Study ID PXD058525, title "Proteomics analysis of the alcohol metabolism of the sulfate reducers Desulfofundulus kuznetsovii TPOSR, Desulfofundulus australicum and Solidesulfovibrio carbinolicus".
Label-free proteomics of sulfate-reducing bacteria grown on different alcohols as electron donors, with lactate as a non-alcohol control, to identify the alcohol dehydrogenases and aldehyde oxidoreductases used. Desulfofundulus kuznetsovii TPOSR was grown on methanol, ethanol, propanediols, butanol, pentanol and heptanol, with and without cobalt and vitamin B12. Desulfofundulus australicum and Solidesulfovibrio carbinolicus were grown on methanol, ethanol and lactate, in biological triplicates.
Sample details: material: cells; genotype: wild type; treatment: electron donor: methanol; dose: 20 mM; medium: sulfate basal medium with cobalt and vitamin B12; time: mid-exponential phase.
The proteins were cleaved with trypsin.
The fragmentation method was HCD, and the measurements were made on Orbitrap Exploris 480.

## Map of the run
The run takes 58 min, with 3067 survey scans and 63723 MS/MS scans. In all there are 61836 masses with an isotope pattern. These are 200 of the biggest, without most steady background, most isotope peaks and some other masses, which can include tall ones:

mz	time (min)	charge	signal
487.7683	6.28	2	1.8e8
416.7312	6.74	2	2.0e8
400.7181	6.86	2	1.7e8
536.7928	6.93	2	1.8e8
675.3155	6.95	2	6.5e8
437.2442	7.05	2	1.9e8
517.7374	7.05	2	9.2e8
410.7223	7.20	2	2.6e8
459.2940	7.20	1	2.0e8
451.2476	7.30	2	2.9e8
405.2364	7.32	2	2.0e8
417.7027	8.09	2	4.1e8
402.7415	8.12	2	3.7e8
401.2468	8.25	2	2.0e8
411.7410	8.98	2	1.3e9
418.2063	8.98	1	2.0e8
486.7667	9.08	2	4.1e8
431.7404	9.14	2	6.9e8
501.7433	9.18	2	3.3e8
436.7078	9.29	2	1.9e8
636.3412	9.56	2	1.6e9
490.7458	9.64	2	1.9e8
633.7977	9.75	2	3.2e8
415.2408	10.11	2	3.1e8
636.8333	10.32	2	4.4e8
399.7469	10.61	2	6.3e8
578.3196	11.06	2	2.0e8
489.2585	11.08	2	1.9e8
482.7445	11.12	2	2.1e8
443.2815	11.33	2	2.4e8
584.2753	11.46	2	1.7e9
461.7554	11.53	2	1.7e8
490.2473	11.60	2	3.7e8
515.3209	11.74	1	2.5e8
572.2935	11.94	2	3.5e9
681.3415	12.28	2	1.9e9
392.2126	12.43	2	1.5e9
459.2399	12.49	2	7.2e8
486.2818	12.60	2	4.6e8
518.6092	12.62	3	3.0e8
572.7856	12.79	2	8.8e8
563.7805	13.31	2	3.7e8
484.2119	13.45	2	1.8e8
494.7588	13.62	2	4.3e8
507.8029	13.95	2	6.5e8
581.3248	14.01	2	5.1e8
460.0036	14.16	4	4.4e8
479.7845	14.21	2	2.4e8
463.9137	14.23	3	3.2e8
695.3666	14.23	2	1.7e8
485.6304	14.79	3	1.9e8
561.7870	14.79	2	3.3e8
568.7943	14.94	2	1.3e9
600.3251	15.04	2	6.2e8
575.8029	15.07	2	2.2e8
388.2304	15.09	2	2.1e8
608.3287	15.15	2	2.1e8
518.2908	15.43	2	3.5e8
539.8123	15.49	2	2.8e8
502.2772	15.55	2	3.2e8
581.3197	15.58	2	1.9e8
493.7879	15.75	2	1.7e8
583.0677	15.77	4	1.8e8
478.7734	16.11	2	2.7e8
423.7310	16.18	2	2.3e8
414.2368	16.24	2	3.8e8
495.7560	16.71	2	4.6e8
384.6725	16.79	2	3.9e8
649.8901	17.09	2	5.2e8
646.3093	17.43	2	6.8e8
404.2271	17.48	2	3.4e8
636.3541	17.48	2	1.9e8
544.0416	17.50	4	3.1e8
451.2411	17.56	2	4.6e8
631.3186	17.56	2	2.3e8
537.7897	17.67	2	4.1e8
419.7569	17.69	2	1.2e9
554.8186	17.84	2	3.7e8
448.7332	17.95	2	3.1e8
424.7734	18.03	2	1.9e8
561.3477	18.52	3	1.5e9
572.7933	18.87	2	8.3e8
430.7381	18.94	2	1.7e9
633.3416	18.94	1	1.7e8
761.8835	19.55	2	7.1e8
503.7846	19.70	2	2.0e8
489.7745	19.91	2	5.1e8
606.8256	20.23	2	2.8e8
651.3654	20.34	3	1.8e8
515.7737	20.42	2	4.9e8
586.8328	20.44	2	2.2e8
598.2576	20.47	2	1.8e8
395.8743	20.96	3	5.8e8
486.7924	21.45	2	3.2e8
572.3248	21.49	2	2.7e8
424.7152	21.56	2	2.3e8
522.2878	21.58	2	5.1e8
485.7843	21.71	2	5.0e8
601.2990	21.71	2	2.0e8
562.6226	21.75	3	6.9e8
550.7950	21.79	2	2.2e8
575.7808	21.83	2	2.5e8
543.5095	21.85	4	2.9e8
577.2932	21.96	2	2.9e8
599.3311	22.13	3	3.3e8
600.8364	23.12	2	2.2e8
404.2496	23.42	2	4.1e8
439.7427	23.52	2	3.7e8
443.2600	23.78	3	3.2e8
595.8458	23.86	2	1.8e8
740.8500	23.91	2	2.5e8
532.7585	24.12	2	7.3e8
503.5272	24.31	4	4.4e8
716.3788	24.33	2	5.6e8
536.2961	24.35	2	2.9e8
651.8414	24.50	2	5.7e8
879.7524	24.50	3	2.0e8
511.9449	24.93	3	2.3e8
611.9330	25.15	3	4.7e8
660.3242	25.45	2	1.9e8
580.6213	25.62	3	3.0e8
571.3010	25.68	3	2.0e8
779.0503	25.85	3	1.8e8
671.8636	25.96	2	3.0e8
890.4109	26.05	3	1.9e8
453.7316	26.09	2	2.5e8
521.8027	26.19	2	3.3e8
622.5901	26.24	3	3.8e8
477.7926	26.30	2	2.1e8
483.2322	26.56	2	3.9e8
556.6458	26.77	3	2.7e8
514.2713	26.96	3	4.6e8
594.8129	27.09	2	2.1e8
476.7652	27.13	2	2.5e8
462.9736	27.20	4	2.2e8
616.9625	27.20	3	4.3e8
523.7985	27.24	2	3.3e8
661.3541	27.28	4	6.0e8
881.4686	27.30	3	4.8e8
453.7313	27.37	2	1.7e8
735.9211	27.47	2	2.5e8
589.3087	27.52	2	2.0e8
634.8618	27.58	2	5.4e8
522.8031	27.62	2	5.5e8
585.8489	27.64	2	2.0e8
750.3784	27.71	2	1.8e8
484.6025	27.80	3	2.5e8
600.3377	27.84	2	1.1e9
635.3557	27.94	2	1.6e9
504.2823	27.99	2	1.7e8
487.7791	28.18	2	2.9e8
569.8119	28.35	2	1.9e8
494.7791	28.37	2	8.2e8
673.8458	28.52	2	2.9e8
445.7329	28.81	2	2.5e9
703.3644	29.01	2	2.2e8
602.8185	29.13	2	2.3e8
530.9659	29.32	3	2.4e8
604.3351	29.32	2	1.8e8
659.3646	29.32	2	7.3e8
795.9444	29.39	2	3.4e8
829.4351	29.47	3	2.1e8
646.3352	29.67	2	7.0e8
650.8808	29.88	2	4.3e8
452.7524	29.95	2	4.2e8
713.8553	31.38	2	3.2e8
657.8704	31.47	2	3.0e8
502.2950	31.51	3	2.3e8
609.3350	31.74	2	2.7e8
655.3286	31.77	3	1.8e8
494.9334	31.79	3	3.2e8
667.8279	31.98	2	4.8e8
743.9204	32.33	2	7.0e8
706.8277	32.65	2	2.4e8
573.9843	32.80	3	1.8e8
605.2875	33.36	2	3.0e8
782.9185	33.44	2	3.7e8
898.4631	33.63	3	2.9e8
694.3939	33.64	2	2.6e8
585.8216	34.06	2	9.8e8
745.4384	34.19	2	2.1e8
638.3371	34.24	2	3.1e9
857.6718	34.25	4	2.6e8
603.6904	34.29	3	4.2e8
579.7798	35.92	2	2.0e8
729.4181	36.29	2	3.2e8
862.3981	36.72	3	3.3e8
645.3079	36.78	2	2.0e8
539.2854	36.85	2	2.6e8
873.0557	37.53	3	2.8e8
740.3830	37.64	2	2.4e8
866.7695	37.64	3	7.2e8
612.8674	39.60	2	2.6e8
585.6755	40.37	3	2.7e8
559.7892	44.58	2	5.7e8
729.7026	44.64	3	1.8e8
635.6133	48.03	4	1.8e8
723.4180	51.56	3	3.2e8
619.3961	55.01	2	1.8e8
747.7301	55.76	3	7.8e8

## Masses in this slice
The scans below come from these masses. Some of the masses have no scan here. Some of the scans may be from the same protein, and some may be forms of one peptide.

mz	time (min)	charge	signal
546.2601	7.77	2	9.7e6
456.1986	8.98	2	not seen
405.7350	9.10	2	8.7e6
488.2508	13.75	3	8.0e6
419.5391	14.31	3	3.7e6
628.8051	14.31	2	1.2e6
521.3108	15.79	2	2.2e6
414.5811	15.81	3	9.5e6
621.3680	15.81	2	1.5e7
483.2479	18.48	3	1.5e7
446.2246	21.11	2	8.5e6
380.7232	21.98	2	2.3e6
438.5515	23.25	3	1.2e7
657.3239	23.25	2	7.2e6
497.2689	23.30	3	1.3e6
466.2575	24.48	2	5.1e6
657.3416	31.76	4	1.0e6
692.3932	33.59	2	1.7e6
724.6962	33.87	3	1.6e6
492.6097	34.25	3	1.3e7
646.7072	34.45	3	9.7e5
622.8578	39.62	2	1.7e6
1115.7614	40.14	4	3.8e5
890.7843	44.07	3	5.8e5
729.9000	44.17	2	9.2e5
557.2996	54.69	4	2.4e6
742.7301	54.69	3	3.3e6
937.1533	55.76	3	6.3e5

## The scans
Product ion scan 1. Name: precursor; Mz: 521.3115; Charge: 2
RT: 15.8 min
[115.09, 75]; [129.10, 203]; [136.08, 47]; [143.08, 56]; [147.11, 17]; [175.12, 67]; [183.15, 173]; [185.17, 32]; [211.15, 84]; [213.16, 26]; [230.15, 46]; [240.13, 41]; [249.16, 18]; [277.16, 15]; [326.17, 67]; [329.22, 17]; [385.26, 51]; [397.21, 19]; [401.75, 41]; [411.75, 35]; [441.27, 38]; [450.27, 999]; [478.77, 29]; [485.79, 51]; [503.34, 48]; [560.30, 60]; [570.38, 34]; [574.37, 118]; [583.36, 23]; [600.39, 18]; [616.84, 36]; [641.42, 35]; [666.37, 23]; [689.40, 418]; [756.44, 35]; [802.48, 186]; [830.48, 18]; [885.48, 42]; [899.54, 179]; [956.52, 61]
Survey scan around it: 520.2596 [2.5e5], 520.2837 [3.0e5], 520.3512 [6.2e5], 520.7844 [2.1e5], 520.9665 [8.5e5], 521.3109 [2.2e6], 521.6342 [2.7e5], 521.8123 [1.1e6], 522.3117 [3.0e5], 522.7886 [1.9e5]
First choice: AAPLDATVKR
P(correct): 99%
Protein: Pyruvate carboxylase (C3Y92_12890, A0A4P6HN69, Solidesulfovibrio carbinolicus)
Annotated peaks:
450.27,y8^2+
689.40,y6
802.48,y7
899.54,y8
183.15,internal PL-CO
574.37,y5
211.15,internal PL
115.09,a2
326.17,internal PLD
175.12,y1
143.08,b2
485.79,y9^2+
385.26,y3-NH3
503.34,y4
401.75,y7^2+
240.13,b3
441.27,y8-H2O^2+
397.21,internal APLD
329.22,internal TVK

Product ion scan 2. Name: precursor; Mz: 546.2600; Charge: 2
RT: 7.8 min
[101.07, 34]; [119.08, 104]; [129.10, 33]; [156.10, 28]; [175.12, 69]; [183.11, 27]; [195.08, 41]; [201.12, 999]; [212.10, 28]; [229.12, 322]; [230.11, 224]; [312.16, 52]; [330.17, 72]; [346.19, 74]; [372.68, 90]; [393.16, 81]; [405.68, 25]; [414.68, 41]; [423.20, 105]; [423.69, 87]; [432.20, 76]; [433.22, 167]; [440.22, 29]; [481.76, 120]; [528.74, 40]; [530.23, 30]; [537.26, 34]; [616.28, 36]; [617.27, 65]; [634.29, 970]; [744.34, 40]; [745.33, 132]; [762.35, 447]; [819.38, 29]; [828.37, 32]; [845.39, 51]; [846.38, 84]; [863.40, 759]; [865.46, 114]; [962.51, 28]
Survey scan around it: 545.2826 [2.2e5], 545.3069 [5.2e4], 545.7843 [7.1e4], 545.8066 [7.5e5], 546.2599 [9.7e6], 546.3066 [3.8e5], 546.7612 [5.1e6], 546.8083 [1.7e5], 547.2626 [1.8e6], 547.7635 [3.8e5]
First choice: DITQSNSGNR
P(correct): 99%
Protein: Pyruvate carboxylase (C3Y92_12890, A0A4P6HN69, Solidesulfovibrio carbinolicus)
Annotated peaks:
201.12,a2
634.29,y6
863.40,y8
762.35,y7
229.12,b2
230.11,internal TQ
433.22,y4
745.33,y7-NH3
423.20,y8-H2O^2+
372.68,y7-H2O^2+
423.69,y8-NH3^2+
846.38,y8-NH3
432.20,y8^2+
346.19,y3
330.17,b3
175.12,y1
617.27,y6-NH3
312.16,b3-H2O
845.39,y8-H2O
744.34,y7-H2O
616.28,y6-H2O
537.26,prec-H2O^2+
101.07,Imm-Q
530.23,y5-NH3
440.22,b4-H2O
212.10,internal TQ-H2O

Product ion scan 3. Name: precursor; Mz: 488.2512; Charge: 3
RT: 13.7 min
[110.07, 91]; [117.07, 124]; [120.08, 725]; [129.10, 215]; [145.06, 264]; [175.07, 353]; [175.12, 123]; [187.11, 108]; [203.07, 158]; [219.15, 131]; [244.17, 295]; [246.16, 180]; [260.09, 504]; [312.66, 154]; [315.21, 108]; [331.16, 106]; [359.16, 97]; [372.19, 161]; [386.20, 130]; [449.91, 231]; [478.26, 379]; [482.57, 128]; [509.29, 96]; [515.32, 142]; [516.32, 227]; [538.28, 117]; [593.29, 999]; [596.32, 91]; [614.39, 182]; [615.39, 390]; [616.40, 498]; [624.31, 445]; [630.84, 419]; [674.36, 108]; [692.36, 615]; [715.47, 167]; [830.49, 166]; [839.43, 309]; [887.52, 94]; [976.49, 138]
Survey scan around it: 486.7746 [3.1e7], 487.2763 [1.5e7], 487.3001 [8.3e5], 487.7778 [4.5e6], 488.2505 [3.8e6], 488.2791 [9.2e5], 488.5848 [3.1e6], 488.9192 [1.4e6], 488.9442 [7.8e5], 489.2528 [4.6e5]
First choice: DSGKVHFVDTTTR
P(correct): 99%
Protein: Pyruvate carboxylase (C3Y92_12890, A0A4P6HN69, Solidesulfovibrio carbinolicus)
Annotated peaks:
593.29,y5
120.08,Imm-F
692.36,y6
260.09,b3
624.31,b6
630.84,y11^2+
478.26,y4
175.07,a2
839.43,y7
449.91,y12^3+
203.07,b2
312.66,b6^2+
976.49,y8
386.20,b7^2+
482.57,prec-NH3^3+
175.12,y1
538.28,y9^2+
674.36,y12^2+
110.07,Imm-H
596.32,a6
Probably mixed in: SGDVVTVAPK, 2+, precursor 486.77. Ions: b2 145.06, y2 244.17, y3 315.21, b4 359.16, y5 515.32, y6 614.39

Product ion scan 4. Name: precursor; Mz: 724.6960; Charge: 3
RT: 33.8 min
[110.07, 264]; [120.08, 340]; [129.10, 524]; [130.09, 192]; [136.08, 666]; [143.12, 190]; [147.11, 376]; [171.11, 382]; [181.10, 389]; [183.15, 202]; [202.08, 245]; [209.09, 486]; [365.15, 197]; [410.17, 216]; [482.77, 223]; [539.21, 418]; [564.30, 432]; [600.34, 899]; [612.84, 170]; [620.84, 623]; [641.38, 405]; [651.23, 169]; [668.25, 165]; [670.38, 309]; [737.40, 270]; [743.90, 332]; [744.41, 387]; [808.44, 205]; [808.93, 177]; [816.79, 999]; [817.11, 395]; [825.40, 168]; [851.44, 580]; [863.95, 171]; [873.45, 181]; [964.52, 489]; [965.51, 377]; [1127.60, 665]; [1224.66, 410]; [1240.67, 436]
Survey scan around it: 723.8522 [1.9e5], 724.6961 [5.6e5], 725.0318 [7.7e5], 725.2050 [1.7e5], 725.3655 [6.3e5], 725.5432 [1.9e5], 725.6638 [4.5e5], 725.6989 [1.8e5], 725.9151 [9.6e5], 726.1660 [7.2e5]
First choice: EPSNEEFVLYLNHPGDALK
P(correct): 99%
Protein: Pyruvate carboxylase (C3Y92_12890, A0A4P6HN69, Solidesulfovibrio carbinolicus)
Annotated peaks:
600.34,y6
136.08,Imm-Y
1127.60,y10
620.84,y11^2+
851.44,y8
129.10,y1-H2O
964.52,y9
209.09,b2-H2O
1240.67,y11
564.30,y10^2+
539.21,b5-H2O
744.41,y13^2+ isotope
147.11,y1
120.08,Imm-F
743.90,y13^2+
670.38,y12^2+
737.40,y7
110.07,Imm-H
202.08,internal SN
482.77,y9^2+
410.17,b4-H2O
808.44,y14^2+
130.09,y1-NH3
863.95,y15-H2O^2+
668.25,b6-H2O

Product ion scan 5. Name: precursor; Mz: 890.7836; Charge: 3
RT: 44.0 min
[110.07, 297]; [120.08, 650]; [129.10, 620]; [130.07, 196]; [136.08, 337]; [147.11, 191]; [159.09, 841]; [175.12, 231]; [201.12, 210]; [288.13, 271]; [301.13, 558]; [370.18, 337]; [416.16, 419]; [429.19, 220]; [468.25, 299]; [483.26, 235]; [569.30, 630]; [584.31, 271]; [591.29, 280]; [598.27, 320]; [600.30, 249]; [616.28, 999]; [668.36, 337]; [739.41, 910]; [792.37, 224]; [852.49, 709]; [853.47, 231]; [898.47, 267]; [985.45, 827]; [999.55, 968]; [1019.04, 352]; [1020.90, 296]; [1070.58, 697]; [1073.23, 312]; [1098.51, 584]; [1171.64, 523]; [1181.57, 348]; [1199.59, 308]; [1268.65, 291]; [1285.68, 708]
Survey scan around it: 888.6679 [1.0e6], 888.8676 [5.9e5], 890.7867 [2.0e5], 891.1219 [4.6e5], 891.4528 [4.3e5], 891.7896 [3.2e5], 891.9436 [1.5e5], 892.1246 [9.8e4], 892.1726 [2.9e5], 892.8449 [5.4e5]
First choice: YHDVTPGSQITWNTAFLAVTSAYK
P(correct): 99%
Protein: Pyruvate carboxylase (C3Y92_12890, A0A4P6HN69, Solidesulfovibrio carbinolicus)
Annotated peaks:
616.28,b5
999.55,y9
739.41,y7
159.09,Imm-W
985.45,b9
852.49,y8
1285.68,y12
1070.58,y10
120.08,Imm-F
569.30,y5
129.10,y1-H2O
1098.51,b10
301.13,b2
1171.64,y11
416.16,b3
1019.04,y19-H2O^2+
1181.57,b11-H2O
668.36,y6
136.08,Imm-Y
370.18,internal PGSQ
598.27,b5-H2O
1199.59,b11
468.25,y4
110.07,Imm-H
1268.65,y12-NH3
591.29,b11-H2O^2+
288.13,internal TW
898.47,y16-H2O^2+
600.30,b11^2+
792.37,b14-NH3^2+
429.19,b8^2+
201.12,internal VT
147.11,y1

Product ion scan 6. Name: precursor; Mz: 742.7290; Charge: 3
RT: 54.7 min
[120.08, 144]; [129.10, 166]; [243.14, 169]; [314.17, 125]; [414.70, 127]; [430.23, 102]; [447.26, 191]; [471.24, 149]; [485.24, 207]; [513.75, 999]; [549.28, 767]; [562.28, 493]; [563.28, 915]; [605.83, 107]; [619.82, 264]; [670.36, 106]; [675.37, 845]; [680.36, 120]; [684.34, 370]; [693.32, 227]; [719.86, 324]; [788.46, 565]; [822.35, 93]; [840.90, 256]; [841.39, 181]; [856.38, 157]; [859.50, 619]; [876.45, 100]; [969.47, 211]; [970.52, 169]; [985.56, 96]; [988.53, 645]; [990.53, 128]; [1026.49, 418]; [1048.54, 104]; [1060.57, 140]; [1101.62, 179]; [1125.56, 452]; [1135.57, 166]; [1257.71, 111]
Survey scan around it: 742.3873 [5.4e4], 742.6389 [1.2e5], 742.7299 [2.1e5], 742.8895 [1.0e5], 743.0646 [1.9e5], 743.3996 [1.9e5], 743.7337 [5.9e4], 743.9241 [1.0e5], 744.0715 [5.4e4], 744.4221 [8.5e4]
First choice: GFDVHHYLGVLEAILDQTAK
P(correct): 99%
Protein: Pyruvate carboxylase (C3Y92_12890, A0A4P6HN69, Solidesulfovibrio carbinolicus)
Annotated peaks:
513.75,b9^2+
563.28,b10^2+
675.37,y6
988.53,y9
859.50,y8
788.46,y7
562.28,y5
1125.56,b10
1026.49,b9
684.34,b12^2+
719.86,b13^2+
619.82,b11^2+
693.32,b6
969.47,b8
485.24,b8^2+
447.26,y4
1101.62,y10
243.14,internal LE
970.52,y9-H2O
129.10,y1-H2O
856.38,b7
471.24,internal HYLG
120.08,Imm-F
314.17,internal LEA
1257.71,y12
430.23,y4-NH3

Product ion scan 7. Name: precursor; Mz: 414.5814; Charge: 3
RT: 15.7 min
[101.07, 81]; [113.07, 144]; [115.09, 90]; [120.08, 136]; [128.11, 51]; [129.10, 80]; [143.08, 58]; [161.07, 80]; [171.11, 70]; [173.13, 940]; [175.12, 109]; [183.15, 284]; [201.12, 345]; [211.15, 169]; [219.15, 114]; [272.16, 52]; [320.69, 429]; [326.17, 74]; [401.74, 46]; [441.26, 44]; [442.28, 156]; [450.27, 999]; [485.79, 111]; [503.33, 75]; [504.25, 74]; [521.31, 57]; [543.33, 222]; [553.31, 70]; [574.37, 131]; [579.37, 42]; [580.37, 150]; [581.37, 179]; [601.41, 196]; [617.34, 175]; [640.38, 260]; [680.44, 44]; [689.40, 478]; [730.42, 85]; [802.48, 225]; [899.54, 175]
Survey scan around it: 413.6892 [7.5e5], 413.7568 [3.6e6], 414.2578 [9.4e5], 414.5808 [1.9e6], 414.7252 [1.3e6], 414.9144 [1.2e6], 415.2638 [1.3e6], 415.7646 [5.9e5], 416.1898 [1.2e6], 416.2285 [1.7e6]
Against scan 1, the neutral mass is about 200.11 Da heavier. The two peak together, so the shorter may have broken off the longer in the ion source. The peaks in common include that scan's y4, y5, y6, y7, y7^2+, y8, y8^2+ and y9^2+.
First choice: TVAAPLDATVKR
P(correct): 99%
Protein: Pyruvate carboxylase (C3Y92_12890, A0A4P6HN69, Solidesulfovibrio carbinolicus)
Annotated peaks:
450.27,y8^2+
173.13,a2
689.40,y6
201.12,b2
183.15,internal PL-CO
802.48,y7
899.54,y8
211.15,internal PL
574.37,y5
485.79,y9^2+
175.12,y1
115.09,internal AA-CO
503.33,y4
326.17,internal PLD
171.11,internal VA
143.08,internal AA
521.31,y10^2+
272.16,b3
401.74,y7^2+
441.26,y8-H2O^2+

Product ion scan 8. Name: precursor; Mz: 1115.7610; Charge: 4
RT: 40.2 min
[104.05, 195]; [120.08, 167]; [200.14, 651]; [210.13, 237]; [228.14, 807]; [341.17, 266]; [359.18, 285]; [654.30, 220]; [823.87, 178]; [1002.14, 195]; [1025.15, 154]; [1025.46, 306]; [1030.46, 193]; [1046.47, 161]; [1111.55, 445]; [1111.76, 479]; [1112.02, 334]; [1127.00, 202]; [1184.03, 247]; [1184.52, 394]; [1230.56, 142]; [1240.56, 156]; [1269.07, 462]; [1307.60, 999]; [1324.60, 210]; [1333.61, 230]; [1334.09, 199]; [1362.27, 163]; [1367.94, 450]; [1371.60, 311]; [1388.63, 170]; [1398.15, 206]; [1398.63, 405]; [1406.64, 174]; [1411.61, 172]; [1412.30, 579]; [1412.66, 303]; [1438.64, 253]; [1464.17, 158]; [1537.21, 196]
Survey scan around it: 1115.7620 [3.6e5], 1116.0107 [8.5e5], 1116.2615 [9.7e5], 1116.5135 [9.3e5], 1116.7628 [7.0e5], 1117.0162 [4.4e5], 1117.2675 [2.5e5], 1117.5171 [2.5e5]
First choice: QVMPYYDRYTAPYFQGIDYDVVEHAMPGGATSSSQEGAMK
P(correct): 90%
Protein: Pyruvate carboxylase (C3Y92_12890, A0A4P6HN69, Solidesulfovibrio carbinolicus)
Annotated peaks:
1307.60,y14
228.14,b2
200.14,a2
1269.07,y25^2+
1367.94,y37^3+
1398.63,b23-H2O^2+
1184.52,y23^2+ isotope
1371.60,b11-NH3
1025.46,y10
359.18,b3
341.17,b3-H2O
1438.64,y15
1184.03,y23^2+
210.13,b2-H2O
654.30,y14^2+
1324.60,y26-NH3^2+
104.05,Imm-M
823.87,y17^2+
1406.64,y27^2+
1388.63,b11
120.08,Imm-F
1240.56,y24^2+

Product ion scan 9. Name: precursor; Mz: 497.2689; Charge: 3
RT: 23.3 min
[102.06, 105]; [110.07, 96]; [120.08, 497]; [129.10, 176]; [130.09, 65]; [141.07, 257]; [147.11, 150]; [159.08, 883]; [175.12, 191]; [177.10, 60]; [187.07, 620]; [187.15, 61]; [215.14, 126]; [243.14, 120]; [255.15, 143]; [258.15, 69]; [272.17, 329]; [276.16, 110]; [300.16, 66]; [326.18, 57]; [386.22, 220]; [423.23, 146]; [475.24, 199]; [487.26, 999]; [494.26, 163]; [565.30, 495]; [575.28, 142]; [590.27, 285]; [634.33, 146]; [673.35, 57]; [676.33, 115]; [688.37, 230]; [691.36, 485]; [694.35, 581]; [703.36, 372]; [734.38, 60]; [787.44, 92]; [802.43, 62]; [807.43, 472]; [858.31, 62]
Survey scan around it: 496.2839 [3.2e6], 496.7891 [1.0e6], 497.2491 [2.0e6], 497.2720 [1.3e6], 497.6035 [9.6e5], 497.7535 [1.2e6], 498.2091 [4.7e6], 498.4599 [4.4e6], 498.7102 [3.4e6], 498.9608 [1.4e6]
First choice: KAYPDLVIDYHR
P(correct): 99%
Protein: Pyruvate carboxylase (C3Y92_12890, A0A4P6HN69, Solidesulfovibrio carbinolicus)
Annotated peaks:
703.36,y5
590.27,y4
688.37,b6
475.24,y3
175.12,y1
575.28,b5
110.07,Imm-H
787.44,b7
802.43,y6
Probably mixed in: GELEAAFEK, 2+, precursor 497.25. Ions: y1 147.11, b2 187.07, y2 276.16, b3 300.16, y3 423.23, y4 494.26, y5 565.30, y6 694.35, y7 807.43

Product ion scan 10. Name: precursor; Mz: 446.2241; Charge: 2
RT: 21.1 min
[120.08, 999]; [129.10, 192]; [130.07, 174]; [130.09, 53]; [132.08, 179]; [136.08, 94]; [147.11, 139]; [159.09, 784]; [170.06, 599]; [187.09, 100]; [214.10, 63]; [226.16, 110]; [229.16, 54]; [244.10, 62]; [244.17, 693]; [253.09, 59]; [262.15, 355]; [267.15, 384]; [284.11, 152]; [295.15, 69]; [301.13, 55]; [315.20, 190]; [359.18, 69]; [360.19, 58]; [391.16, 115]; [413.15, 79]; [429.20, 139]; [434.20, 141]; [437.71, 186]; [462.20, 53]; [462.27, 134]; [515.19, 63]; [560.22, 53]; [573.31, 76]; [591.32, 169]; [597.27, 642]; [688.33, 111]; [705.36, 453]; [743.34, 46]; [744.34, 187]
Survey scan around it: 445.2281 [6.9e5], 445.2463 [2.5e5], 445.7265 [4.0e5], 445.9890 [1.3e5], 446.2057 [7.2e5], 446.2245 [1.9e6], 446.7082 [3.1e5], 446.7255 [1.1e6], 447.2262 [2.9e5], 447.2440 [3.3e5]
First choice: WNEFAPK
P(correct): 99%
Protein: Pyruvate carboxylase (C3Y92_12890, A0A4P6HN69, Solidesulfovibrio carbinolicus)
Annotated peaks:
120.08,Imm-F
159.09,Imm-W
244.17,y2
705.36,y6
129.10,y1-H2O
315.20,y3
437.71,prec-NH3^2+
591.32,y5
284.11,b2-NH3
147.11,y1
462.27,y4
391.16,internal NEF
688.33,y6-NH3
226.16,y2-H2O
413.15,b3-NH3
573.31,y5-H2O
244.10,internal NE
301.13,b2
462.20,internal NEFA
560.22,b4-NH3
130.09,y1-NH3

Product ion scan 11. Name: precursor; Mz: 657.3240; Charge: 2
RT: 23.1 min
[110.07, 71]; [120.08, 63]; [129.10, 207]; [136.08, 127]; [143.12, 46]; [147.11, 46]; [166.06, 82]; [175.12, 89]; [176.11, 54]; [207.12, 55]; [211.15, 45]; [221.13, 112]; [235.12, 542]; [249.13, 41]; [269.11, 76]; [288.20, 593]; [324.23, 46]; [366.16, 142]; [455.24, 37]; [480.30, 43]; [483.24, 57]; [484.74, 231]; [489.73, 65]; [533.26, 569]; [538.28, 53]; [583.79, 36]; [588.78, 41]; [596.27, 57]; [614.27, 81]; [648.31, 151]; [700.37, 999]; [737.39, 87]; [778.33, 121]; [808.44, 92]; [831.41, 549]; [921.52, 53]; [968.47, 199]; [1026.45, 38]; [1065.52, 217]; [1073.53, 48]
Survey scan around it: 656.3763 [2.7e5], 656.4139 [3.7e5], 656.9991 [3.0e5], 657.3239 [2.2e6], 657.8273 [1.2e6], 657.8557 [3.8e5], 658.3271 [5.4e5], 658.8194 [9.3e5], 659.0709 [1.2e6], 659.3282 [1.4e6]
First choice: FTPHMPEADLR
P(correct): 99%
Protein: Pyruvate carboxylase (C3Y92_12890, A0A4P6HN69, Solidesulfovibrio carbinolicus)
Annotated peaks:
700.37,y6
288.20,y2
533.26,y9^2+
831.41,y7
235.12,internal PH
484.74,y8^2+
1065.52,y9
968.47,y8
648.31,prec-H2O^2+
366.16,internal PHM
221.13,a2
175.12,y1
614.27,b5
269.11,internal HM
110.07,Imm-H
120.08,Imm-F
596.27,b5-H2O
483.24,b4
207.12,internal PH-CO
249.13,b2
455.24,a4
583.79,y10^2+

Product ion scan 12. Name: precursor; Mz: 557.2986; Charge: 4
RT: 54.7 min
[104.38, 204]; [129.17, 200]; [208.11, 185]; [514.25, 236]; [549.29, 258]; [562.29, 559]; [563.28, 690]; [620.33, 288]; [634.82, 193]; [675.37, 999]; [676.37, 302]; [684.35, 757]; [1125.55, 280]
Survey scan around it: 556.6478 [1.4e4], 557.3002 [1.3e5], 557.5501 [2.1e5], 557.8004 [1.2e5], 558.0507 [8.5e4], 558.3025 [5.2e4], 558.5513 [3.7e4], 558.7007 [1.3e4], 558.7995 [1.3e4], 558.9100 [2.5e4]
The same neutral mass as scan 6, at another charge and at about the same time. Shared peaks include scan 6's b10, b10^2+, b12^2+, y5 and y6.
First choice: GFDVHHYLGVLEAILDQTAK
P(correct): 60%
Alternative assignments: something else 40%
Protein: Pyruvate carboxylase (C3Y92_12890, A0A4P6HN69, Solidesulfovibrio carbinolicus), if the peptide is right
Annotated peaks:
675.37,y6
684.35,b12^2+
563.28,b10^2+
562.29,y5
1125.55,b10

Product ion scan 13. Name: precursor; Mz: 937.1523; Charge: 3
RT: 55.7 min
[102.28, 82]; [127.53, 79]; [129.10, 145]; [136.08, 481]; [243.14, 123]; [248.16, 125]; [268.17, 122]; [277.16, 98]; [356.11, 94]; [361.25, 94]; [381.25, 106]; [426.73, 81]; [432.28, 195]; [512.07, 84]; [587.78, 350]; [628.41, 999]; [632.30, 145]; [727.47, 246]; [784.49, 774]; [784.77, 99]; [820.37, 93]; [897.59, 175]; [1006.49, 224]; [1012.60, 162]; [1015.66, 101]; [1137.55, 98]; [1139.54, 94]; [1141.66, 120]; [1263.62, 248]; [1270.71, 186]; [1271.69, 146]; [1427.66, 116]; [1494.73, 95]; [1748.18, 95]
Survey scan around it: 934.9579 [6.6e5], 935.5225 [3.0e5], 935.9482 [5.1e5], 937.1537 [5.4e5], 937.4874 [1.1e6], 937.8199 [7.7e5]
First choice: WYGQGEVLSTAAYIEEDLGVPVALTK
P(correct): 90%
Protein: Pyruvate carboxylase (C3Y92_12890, A0A4P6HN69, Solidesulfovibrio carbinolicus)
Annotated peaks:
628.41,y6
784.49,y8
136.08,Imm-Y
1263.62,b12
727.47,y7
432.28,y4
1270.71,y12
897.59,y9
1012.60,y10
129.10,y1-H2O
248.16,y2
243.14,internal IE
268.17,internal PVA
1141.66,y11
381.25,internal PVAL
277.16,internal YI
361.25,y3
820.37,b7

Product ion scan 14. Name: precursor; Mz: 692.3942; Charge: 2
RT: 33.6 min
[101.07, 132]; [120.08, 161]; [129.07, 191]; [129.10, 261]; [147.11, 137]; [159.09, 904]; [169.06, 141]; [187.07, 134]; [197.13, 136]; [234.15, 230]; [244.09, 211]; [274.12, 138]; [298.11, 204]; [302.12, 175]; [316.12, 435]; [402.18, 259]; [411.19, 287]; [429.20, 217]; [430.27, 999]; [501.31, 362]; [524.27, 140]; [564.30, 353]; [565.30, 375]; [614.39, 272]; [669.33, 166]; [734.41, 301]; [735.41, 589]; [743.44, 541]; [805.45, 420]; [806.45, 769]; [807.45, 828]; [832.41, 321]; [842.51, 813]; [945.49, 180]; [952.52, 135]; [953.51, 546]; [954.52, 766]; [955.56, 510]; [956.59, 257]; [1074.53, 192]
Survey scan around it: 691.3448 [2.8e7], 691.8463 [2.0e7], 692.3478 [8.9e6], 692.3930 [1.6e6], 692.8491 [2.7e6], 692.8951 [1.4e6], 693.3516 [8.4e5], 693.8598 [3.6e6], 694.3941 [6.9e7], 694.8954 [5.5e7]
First choice: EGELLVELAPVSK
P(correct): 99%
Protein: Pyruvate carboxylase (C3Y92_12890, A0A4P6HN69, Solidesulfovibrio carbinolicus)
Annotated peaks:
430.27,y4
842.51,y8
954.52,b9
743.44,y7
316.12,b3
501.31,y5
411.19,b4-H2O
614.39,y6
129.10,y1-H2O
234.15,y2
429.20,b4
298.11,b3-H2O
169.06,b2-H2O
524.27,b5-H2O
147.11,y1
197.13,internal PV
187.07,b2
Probably mixed in: GADWFAGIGTATSK, 2+, precursor 691.34. Ions: b2 129.07, b3 244.09, y6 564.30, y8 734.41, y9 805.45, y10 952.52

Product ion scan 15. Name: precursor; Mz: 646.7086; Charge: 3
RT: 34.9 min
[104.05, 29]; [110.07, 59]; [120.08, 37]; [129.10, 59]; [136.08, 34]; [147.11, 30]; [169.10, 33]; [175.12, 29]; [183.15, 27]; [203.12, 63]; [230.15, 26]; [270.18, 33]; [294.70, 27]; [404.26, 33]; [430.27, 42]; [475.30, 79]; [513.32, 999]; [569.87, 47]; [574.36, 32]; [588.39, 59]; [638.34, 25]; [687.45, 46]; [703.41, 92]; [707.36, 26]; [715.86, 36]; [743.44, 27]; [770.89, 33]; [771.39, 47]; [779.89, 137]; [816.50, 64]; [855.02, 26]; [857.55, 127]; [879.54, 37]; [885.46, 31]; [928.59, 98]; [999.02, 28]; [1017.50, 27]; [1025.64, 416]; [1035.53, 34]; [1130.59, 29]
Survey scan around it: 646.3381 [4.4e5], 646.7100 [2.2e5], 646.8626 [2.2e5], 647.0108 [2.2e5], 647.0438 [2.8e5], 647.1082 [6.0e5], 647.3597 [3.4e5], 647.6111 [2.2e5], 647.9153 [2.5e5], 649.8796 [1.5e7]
Compared with scan 14, the neutral mass is about 554.33 Da heavier. The peaks in common include that scan's y1, y4 and y7.
First choice: MVPVKEGELLVELAPVSK
P(correct): 60%
Alternative assignments: something else 40%
Protein: Pyruvate carboxylase (C3Y92_12890, A0A4P6HN69, Solidesulfovibrio carbinolicus), if the peptide is right
Annotated peaks:
203.12,a2
129.10,y1-H2O
430.27,y4
147.11,y1
104.05,Imm-M
743.44,y7

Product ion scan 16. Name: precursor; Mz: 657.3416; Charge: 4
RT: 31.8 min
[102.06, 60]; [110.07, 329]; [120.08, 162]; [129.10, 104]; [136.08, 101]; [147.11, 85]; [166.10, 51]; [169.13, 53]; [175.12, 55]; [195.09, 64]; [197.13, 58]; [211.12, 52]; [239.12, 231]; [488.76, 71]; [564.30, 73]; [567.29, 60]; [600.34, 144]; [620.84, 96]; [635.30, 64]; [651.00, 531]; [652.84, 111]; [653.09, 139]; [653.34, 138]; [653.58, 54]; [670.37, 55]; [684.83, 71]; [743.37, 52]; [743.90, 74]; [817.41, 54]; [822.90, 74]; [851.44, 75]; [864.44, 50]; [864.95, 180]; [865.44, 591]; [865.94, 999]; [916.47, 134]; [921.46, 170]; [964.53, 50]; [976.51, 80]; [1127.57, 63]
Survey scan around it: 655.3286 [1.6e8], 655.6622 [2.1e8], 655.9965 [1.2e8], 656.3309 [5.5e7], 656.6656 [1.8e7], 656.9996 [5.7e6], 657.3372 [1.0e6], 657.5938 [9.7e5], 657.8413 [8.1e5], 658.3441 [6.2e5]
Compared with scan 4, this peptide measures about 454.27 Da heavier. Shared peaks include that scan's y1, y6, y8, y9, y10^2+, y11^2+, y12^2+ and y13^2+.
First choice: QLGREPSNEEFVLYLNHPGDALK
P(correct): 90%
Protein: Pyruvate carboxylase (C3Y92_12890, A0A4P6HN69, Solidesulfovibrio carbinolicus)
Annotated peaks:
110.07,Imm-H
921.46,y16-NH3^2+
120.08,Imm-F
600.34,y6
653.09,prec-NH3^4+
653.34,prec-NH3^4+ isotope
652.84,prec-H2O^4+
129.10,y1-H2O
136.08,Imm-Y
620.84,y11^2+
147.11,y1
851.44,y8
743.90,y13^2+
822.90,b14-H2O^2+
564.30,y10^2+
684.83,b12-H2O^2+
635.30,b11-H2O^2+
102.06,Imm-E
567.29,b5-NH3
670.37,y12^2+
653.58,prec-NH3^4+ 2nd isotope
864.44,b8-H2O
964.53,y9

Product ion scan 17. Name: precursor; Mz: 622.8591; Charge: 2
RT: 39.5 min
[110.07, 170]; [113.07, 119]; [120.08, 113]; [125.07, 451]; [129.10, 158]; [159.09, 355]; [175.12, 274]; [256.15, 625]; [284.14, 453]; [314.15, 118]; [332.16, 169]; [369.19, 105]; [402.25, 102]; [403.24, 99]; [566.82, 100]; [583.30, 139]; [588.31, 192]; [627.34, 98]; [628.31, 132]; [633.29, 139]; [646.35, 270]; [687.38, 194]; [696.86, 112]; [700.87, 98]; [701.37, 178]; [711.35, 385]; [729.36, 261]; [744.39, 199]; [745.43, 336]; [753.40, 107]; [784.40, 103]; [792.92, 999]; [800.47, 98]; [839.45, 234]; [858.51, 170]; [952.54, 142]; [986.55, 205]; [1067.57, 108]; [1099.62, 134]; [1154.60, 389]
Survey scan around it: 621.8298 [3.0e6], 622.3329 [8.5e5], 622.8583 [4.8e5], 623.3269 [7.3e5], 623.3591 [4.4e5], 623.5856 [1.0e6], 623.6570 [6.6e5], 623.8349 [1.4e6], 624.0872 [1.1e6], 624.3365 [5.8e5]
First choice: LSWLVAEISAR
P(correct): 90%
Protein: Pyruvate carboxylase (C3Y92_12890, A0A4P6HN69, Solidesulfovibrio carbinolicus)
Annotated peaks:
159.09,Imm-W
745.43,y7
175.12,y1
646.35,y6
858.51,y8
369.19,b3-H2O

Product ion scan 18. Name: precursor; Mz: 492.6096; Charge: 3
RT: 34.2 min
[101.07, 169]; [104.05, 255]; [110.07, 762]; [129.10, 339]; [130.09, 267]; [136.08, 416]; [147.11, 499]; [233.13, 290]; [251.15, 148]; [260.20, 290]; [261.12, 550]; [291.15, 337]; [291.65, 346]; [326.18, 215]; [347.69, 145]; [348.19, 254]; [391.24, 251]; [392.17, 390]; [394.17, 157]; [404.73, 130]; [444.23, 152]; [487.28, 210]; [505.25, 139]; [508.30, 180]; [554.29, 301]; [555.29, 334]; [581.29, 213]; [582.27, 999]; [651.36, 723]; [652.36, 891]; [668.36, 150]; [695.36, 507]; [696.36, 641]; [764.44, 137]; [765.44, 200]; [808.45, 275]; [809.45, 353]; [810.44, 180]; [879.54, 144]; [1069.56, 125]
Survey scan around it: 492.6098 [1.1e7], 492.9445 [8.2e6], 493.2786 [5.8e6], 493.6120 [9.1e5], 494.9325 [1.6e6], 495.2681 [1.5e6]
First choice: QGYIHLLPYMLK
P(correct): 90%
Protein: Pyruvate carboxylase (C3Y92_12890, A0A4P6HN69, Solidesulfovibrio carbinolicus)
Annotated peaks:
582.27,b5-NH3
110.07,Imm-H
651.36,y5
261.12,internal PY
695.36,b6-NH3
147.11,y1
136.08,Imm-Y
392.17,internal PYM
129.10,y1-H2O
291.15,b5-H2O^2+
260.20,y2
233.13,internal PY-CO
808.45,b7-NH3
130.09,y1-NH3
104.05,Imm-M
391.24,y3
326.18,y5^2+
581.29,b5-H2O
101.07,a1
444.23,b4-H2O
251.15,internal IH
347.69,b6-H2O^2+
505.25,internal LPYM
764.44,y6

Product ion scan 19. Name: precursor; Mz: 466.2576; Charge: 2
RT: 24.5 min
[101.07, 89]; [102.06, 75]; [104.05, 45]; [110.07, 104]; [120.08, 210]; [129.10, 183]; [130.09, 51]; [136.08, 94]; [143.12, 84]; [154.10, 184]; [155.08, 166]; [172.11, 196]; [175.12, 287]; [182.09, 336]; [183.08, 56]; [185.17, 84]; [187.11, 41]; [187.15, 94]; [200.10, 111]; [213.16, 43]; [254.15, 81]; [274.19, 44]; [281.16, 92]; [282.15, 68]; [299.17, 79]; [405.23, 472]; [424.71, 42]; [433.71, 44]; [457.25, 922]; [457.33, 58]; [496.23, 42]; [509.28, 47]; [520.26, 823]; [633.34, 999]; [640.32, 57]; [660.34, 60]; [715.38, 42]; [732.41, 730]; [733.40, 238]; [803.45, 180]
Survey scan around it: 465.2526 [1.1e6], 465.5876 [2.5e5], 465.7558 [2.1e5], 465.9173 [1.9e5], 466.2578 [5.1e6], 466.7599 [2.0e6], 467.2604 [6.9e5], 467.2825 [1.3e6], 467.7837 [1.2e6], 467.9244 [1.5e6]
First choice: QAVLDMVR
P(correct): 99%
Protein: Pyruvate carboxylase (C3Y92_12890, A0A4P6HN69, Solidesulfovibrio carbinolicus)
Annotated peaks:
633.34,y5
457.25,prec-H2O^2+
520.26,y4
732.41,y6
405.23,y3
182.09,b2-H2O
175.12,y1
172.11,a2
803.45,y7
200.10,b2
281.16,b3-H2O
101.07,a1
185.17,internal VL-CO
299.17,b3
282.15,b3-NH3
640.32,b6-H2O
183.08,b2-NH3
509.28,b5-H2O
104.05,Imm-M
274.19,y2
213.16,internal VL

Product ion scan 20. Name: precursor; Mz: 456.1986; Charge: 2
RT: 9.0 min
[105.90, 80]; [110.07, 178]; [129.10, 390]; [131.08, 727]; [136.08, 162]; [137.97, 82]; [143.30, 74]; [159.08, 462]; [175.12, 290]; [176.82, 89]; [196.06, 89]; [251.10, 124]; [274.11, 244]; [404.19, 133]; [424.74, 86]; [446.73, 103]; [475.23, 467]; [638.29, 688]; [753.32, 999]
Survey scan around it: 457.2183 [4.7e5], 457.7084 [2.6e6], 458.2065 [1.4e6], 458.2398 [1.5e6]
First choice: SADYANDR
P(correct): 99%
Protein: Pyruvate carboxylase (C3Y92_12890, A0A4P6HN69, Solidesulfovibrio carbinolicus)
Annotated peaks:
753.32,y6
131.08,a2
638.29,y5
475.23,y4
159.08,b2
175.12,y1
274.11,b3
136.08,Imm-Y
404.19,y3

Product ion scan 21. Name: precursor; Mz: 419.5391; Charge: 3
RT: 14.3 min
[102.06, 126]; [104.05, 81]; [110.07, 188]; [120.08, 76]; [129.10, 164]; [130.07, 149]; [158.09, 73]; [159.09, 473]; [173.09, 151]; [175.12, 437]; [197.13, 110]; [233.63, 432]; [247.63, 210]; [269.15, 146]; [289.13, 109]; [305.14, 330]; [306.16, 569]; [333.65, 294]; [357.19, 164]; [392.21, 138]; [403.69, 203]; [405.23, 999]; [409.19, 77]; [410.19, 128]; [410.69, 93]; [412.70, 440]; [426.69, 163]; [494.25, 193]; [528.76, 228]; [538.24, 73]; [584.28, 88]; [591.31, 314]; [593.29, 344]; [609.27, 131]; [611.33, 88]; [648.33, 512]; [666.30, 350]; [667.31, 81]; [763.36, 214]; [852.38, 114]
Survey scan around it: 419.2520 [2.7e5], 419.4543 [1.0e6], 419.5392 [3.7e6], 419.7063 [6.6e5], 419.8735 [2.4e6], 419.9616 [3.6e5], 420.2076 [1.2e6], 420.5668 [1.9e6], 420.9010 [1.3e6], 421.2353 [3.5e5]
First choice: AERHDGWVMR
P(correct): 99%
Protein: Glycosyltransferase 2-like domain-containing protein (C3Y92_19480, A0A4V0YRC3, Solidesulfovibrio carbinolicus)
Annotated peaks:
405.23,y3
306.16,y2
648.33,y5
159.09,Imm-W
175.12,y1
666.30,b6
593.29,y9^2+
305.14,b5^2+
591.31,y4
333.65,b6^2+
528.76,y8^2+
763.36,y6
247.63,b4^2+
494.25,b4
110.07,Imm-H
357.19,b3
426.69,b7^2+
173.09,a2
609.27,b5
102.06,Imm-E
852.38,b7
289.13,y2-NH3
584.28,y9-H2O^2+
104.05,Imm-M
409.19,internal RHD
158.09,y1-NH3
538.24,internal ERHD

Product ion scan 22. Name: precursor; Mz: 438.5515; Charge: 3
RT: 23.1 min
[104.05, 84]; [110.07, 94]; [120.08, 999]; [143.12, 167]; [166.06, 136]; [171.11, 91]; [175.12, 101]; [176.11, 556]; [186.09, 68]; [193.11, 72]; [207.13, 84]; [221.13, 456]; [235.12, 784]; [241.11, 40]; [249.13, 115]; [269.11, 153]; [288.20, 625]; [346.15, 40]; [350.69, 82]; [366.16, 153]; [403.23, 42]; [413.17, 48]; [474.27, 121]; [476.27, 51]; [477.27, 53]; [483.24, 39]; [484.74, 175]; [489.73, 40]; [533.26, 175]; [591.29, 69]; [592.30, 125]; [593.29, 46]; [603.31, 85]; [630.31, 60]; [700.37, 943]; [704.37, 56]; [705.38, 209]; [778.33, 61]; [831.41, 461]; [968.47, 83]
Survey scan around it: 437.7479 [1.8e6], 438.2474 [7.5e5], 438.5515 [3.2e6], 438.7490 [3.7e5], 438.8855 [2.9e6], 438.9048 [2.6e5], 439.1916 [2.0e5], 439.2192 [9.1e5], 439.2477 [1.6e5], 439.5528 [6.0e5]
The same neutral mass as scan 11, at another charge and at about the same time. The peaks in common include scan 11's b4, y1, y2, y6, y7, y8, y8^2+ and y9^2+.
First choice: FTPHMPEADLR
P(correct): 99%
Protein: Pyruvate carboxylase (C3Y92_12890, A0A4P6HN69, Solidesulfovibrio carbinolicus)
Annotated peaks:
120.08,Imm-F
700.37,y6
235.12,internal PH
288.20,y2
831.41,y7
221.13,a2
533.26,y9^2+
484.74,y8^2+
366.16,internal PHM
269.11,internal HM
474.27,y4
249.13,b2
175.12,y1
110.07,Imm-H
603.31,y5
104.05,Imm-M
207.13,internal PH-CO
968.47,y8
350.69,y6^2+
413.17,internal PEAD
403.23,y3
241.11,internal HM-CO
483.24,b4

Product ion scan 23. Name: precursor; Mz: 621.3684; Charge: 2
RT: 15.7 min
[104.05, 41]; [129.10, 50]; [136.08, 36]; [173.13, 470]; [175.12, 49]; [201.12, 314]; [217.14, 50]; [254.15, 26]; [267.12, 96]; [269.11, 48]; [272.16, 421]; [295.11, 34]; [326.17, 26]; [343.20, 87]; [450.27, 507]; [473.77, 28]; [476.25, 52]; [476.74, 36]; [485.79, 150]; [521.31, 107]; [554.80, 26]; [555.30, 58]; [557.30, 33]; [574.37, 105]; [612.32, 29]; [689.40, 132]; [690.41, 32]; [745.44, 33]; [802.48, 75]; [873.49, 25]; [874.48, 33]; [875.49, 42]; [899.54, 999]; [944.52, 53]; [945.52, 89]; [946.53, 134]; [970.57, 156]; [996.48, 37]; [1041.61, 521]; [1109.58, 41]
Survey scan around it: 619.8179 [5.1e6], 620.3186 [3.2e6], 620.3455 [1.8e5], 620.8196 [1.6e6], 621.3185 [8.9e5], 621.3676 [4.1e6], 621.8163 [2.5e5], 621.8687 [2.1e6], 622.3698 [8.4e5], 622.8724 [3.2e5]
Same neutral mass as scan 7, in a different charge state and at about the same time. Shared peaks include that scan's y1, y5, y6, y7, y8, y8^2+, y9^2+ and y10^2+.
First choice: TVAAPLDATVKR
P(correct): 99%
Protein: Pyruvate carboxylase (C3Y92_12890, A0A4P6HN69, Solidesulfovibrio carbinolicus)
Annotated peaks:
899.54,y8
1041.61,y10
450.27,y8^2+
173.13,a2
272.16,b3
201.12,b2
970.57,y9
485.79,y9^2+
689.40,y6
521.31,y10^2+
574.37,y5
343.20,b4
802.48,y7
175.12,y1
326.17,internal PLD
254.15,b3-H2O

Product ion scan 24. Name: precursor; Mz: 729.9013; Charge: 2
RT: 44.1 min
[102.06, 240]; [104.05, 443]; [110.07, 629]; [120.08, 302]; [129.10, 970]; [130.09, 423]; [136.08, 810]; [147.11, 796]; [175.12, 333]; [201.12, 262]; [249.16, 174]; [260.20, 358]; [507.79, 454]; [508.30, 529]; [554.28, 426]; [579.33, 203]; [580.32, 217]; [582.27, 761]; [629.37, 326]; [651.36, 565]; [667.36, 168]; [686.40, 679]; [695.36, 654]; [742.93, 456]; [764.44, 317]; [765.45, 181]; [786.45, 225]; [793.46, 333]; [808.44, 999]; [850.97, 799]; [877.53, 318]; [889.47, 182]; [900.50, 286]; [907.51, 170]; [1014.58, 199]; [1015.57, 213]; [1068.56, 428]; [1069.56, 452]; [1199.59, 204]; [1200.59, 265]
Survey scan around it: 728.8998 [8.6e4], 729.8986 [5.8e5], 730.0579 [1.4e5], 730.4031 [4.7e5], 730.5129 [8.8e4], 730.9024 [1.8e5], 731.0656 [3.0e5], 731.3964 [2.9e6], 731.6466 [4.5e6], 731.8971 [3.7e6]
Against scan 18, the neutral mass is about 17.02 Da lighter. The peaks in common include scan 18's y1, y2, y5 and y6.
First choice: [Gln->pyro-Glu]-QGYIHLLPYMLK
P(correct): 99%
Protein: Pyruvate carboxylase (C3Y92_12890, A0A4P6HN69, Solidesulfovibrio carbinolicus)
Annotated peaks:
808.44,b7
129.10,y1-H2O
136.08,Imm-Y
147.11,y1
582.27,b5
695.36,b6
110.07,Imm-H
651.36,y5
508.30,y8^2+ isotope
507.79,y8^2+
1069.56,b9 isotope
104.05,Imm-M
1068.56,b9
130.09,y1-NH3
260.20,y2
877.53,y7
764.44,y6
1200.59,b10 isotope
1015.57,y8 isotope
1199.59,b10
1014.58,y8
667.36,a6

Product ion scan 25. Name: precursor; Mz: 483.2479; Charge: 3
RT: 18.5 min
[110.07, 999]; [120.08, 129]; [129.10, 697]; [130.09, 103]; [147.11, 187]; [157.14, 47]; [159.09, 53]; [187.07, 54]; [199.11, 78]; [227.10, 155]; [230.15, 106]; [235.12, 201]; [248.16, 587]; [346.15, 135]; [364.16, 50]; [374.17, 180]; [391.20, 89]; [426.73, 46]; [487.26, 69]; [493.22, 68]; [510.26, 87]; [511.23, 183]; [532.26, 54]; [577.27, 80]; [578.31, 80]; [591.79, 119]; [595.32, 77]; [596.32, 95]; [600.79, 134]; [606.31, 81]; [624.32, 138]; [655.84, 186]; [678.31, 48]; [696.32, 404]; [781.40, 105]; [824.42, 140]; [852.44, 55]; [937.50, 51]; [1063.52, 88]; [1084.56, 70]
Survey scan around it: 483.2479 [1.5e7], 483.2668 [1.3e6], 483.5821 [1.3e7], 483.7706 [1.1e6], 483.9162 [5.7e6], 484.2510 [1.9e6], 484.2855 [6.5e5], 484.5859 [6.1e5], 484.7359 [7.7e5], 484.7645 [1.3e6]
First choice: HPEFIKGEFDTK
P(correct): 99%
Protein: Pyruvate carboxylase (C3Y92_12890, A0A4P6HN69, Solidesulfovibrio carbinolicus)
Annotated peaks:
110.07,Imm-H
129.10,y1-H2O
248.16,y2
696.32,y6
235.12,b2
147.11,y1
655.84,y11^2+
511.23,b4
374.17,internal PEF
227.10,internal PE
824.42,y7
624.32,b5
346.15,b3-H2O
600.79,b10^2+
120.08,Imm-F
591.79,b10-H2O^2+
230.15,y2-H2O
130.09,y1-NH3
596.32,a5
510.26,y4
606.31,b5-H2O
199.11,internal PE-CO
1084.56,y9
487.26,internal PEFI
493.22,b4-H2O
187.07,internal GE
937.50,y8
364.16,b3
678.31,y6-H2O

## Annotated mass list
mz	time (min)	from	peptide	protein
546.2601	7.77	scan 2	DITQSNSGNR	Pyruvate carboxylase (A0A4P6HN69)
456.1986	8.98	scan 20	SADYANDR	Pyruvate carboxylase (A0A4P6HN69)
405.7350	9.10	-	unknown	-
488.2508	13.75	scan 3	DSGKVHFVDTTTR	Pyruvate carboxylase (A0A4P6HN69)
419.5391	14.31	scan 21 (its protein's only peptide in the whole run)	AERHDGWVMR	Glycosyltransferase 2-like domain-containing protein (A0A4V0YRC3) (rests on one peptide)
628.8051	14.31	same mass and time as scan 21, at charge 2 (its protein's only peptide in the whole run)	AERHDGWVMR	Glycosyltransferase 2-like domain-containing protein (A0A4V0YRC3) (rests on one peptide)
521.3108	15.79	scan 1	AAPLDATVKR	Pyruvate carboxylase (A0A4P6HN69)
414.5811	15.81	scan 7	TVAAPLDATVKR	Pyruvate carboxylase (A0A4P6HN69)
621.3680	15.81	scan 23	TVAAPLDATVKR	Pyruvate carboxylase (A0A4P6HN69)
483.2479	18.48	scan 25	HPEFIKGEFDTK	Pyruvate carboxylase (A0A4P6HN69)
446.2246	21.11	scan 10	WNEFAPK	Pyruvate carboxylase (A0A4P6HN69)
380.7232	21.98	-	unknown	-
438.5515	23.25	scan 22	FTPHMPEADLR	Pyruvate carboxylase (A0A4P6HN69)
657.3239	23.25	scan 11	FTPHMPEADLR	Pyruvate carboxylase (A0A4P6HN69)
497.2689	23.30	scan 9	KAYPDLVIDYHR	Pyruvate carboxylase (A0A4P6HN69)
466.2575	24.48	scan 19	QAVLDMVR	Pyruvate carboxylase (A0A4P6HN69)
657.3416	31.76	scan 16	QLGREPSNEEFVLYLNHPGDALK	Pyruvate carboxylase (A0A4P6HN69)
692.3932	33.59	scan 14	EGELLVELAPVSK	Pyruvate carboxylase (A0A4P6HN69)
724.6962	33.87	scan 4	EPSNEEFVLYLNHPGDALK	Pyruvate carboxylase (A0A4P6HN69)
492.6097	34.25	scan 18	QGYIHLLPYMLK	Pyruvate carboxylase (A0A4P6HN69)
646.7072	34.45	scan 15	MVPVKEGELLVELAPVSK (uncertain)	Pyruvate carboxylase (A0A4P6HN69), if the peptide is right
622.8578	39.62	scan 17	LSWLVAEISAR	Pyruvate carboxylase (A0A4P6HN69)
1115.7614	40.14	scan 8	QVMPYYDRYTAPYFQGIDYDVVEHAMPGGATSSSQEGAMK	Pyruvate carboxylase (A0A4P6HN69)
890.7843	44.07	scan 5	YHDVTPGSQITWNTAFLAVTSAYK	Pyruvate carboxylase (A0A4P6HN69)
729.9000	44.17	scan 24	[Gln->pyro-Glu]-QGYIHLLPYMLK	Pyruvate carboxylase (A0A4P6HN69)
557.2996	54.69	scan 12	GFDVHHYLGVLEAILDQTAK (uncertain)	Pyruvate carboxylase (A0A4P6HN69), if the peptide is right
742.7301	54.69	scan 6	GFDVHHYLGVLEAILDQTAK	Pyruvate carboxylase (A0A4P6HN69)
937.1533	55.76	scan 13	WYGQGEVLSTAAYIEEDLGVPVALTK	Pyruvate carboxylase (A0A4P6HN69)

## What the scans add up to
- Scans 1, 2, 3, 4, 5, 6, 7, 8, 9, 10, 11, 13, 14, 16, 17, 18, 19, 20, 22, 23, 24 and 25: 19 peptides of Pyruvate carboxylase (C3Y92_12890, A0A4P6HN69, Solidesulfovibrio carbinolicus). These scans cover residues 441-452, 473-483, 505-515, 527-557, 604-610, 685-704, 742-753, 785-810, 825-876, 887-910, 1014-1036, 1166-1177, 1181-1188 and 1195-1207 of its 1231 residues. Scans 12 and 15 may belong here too.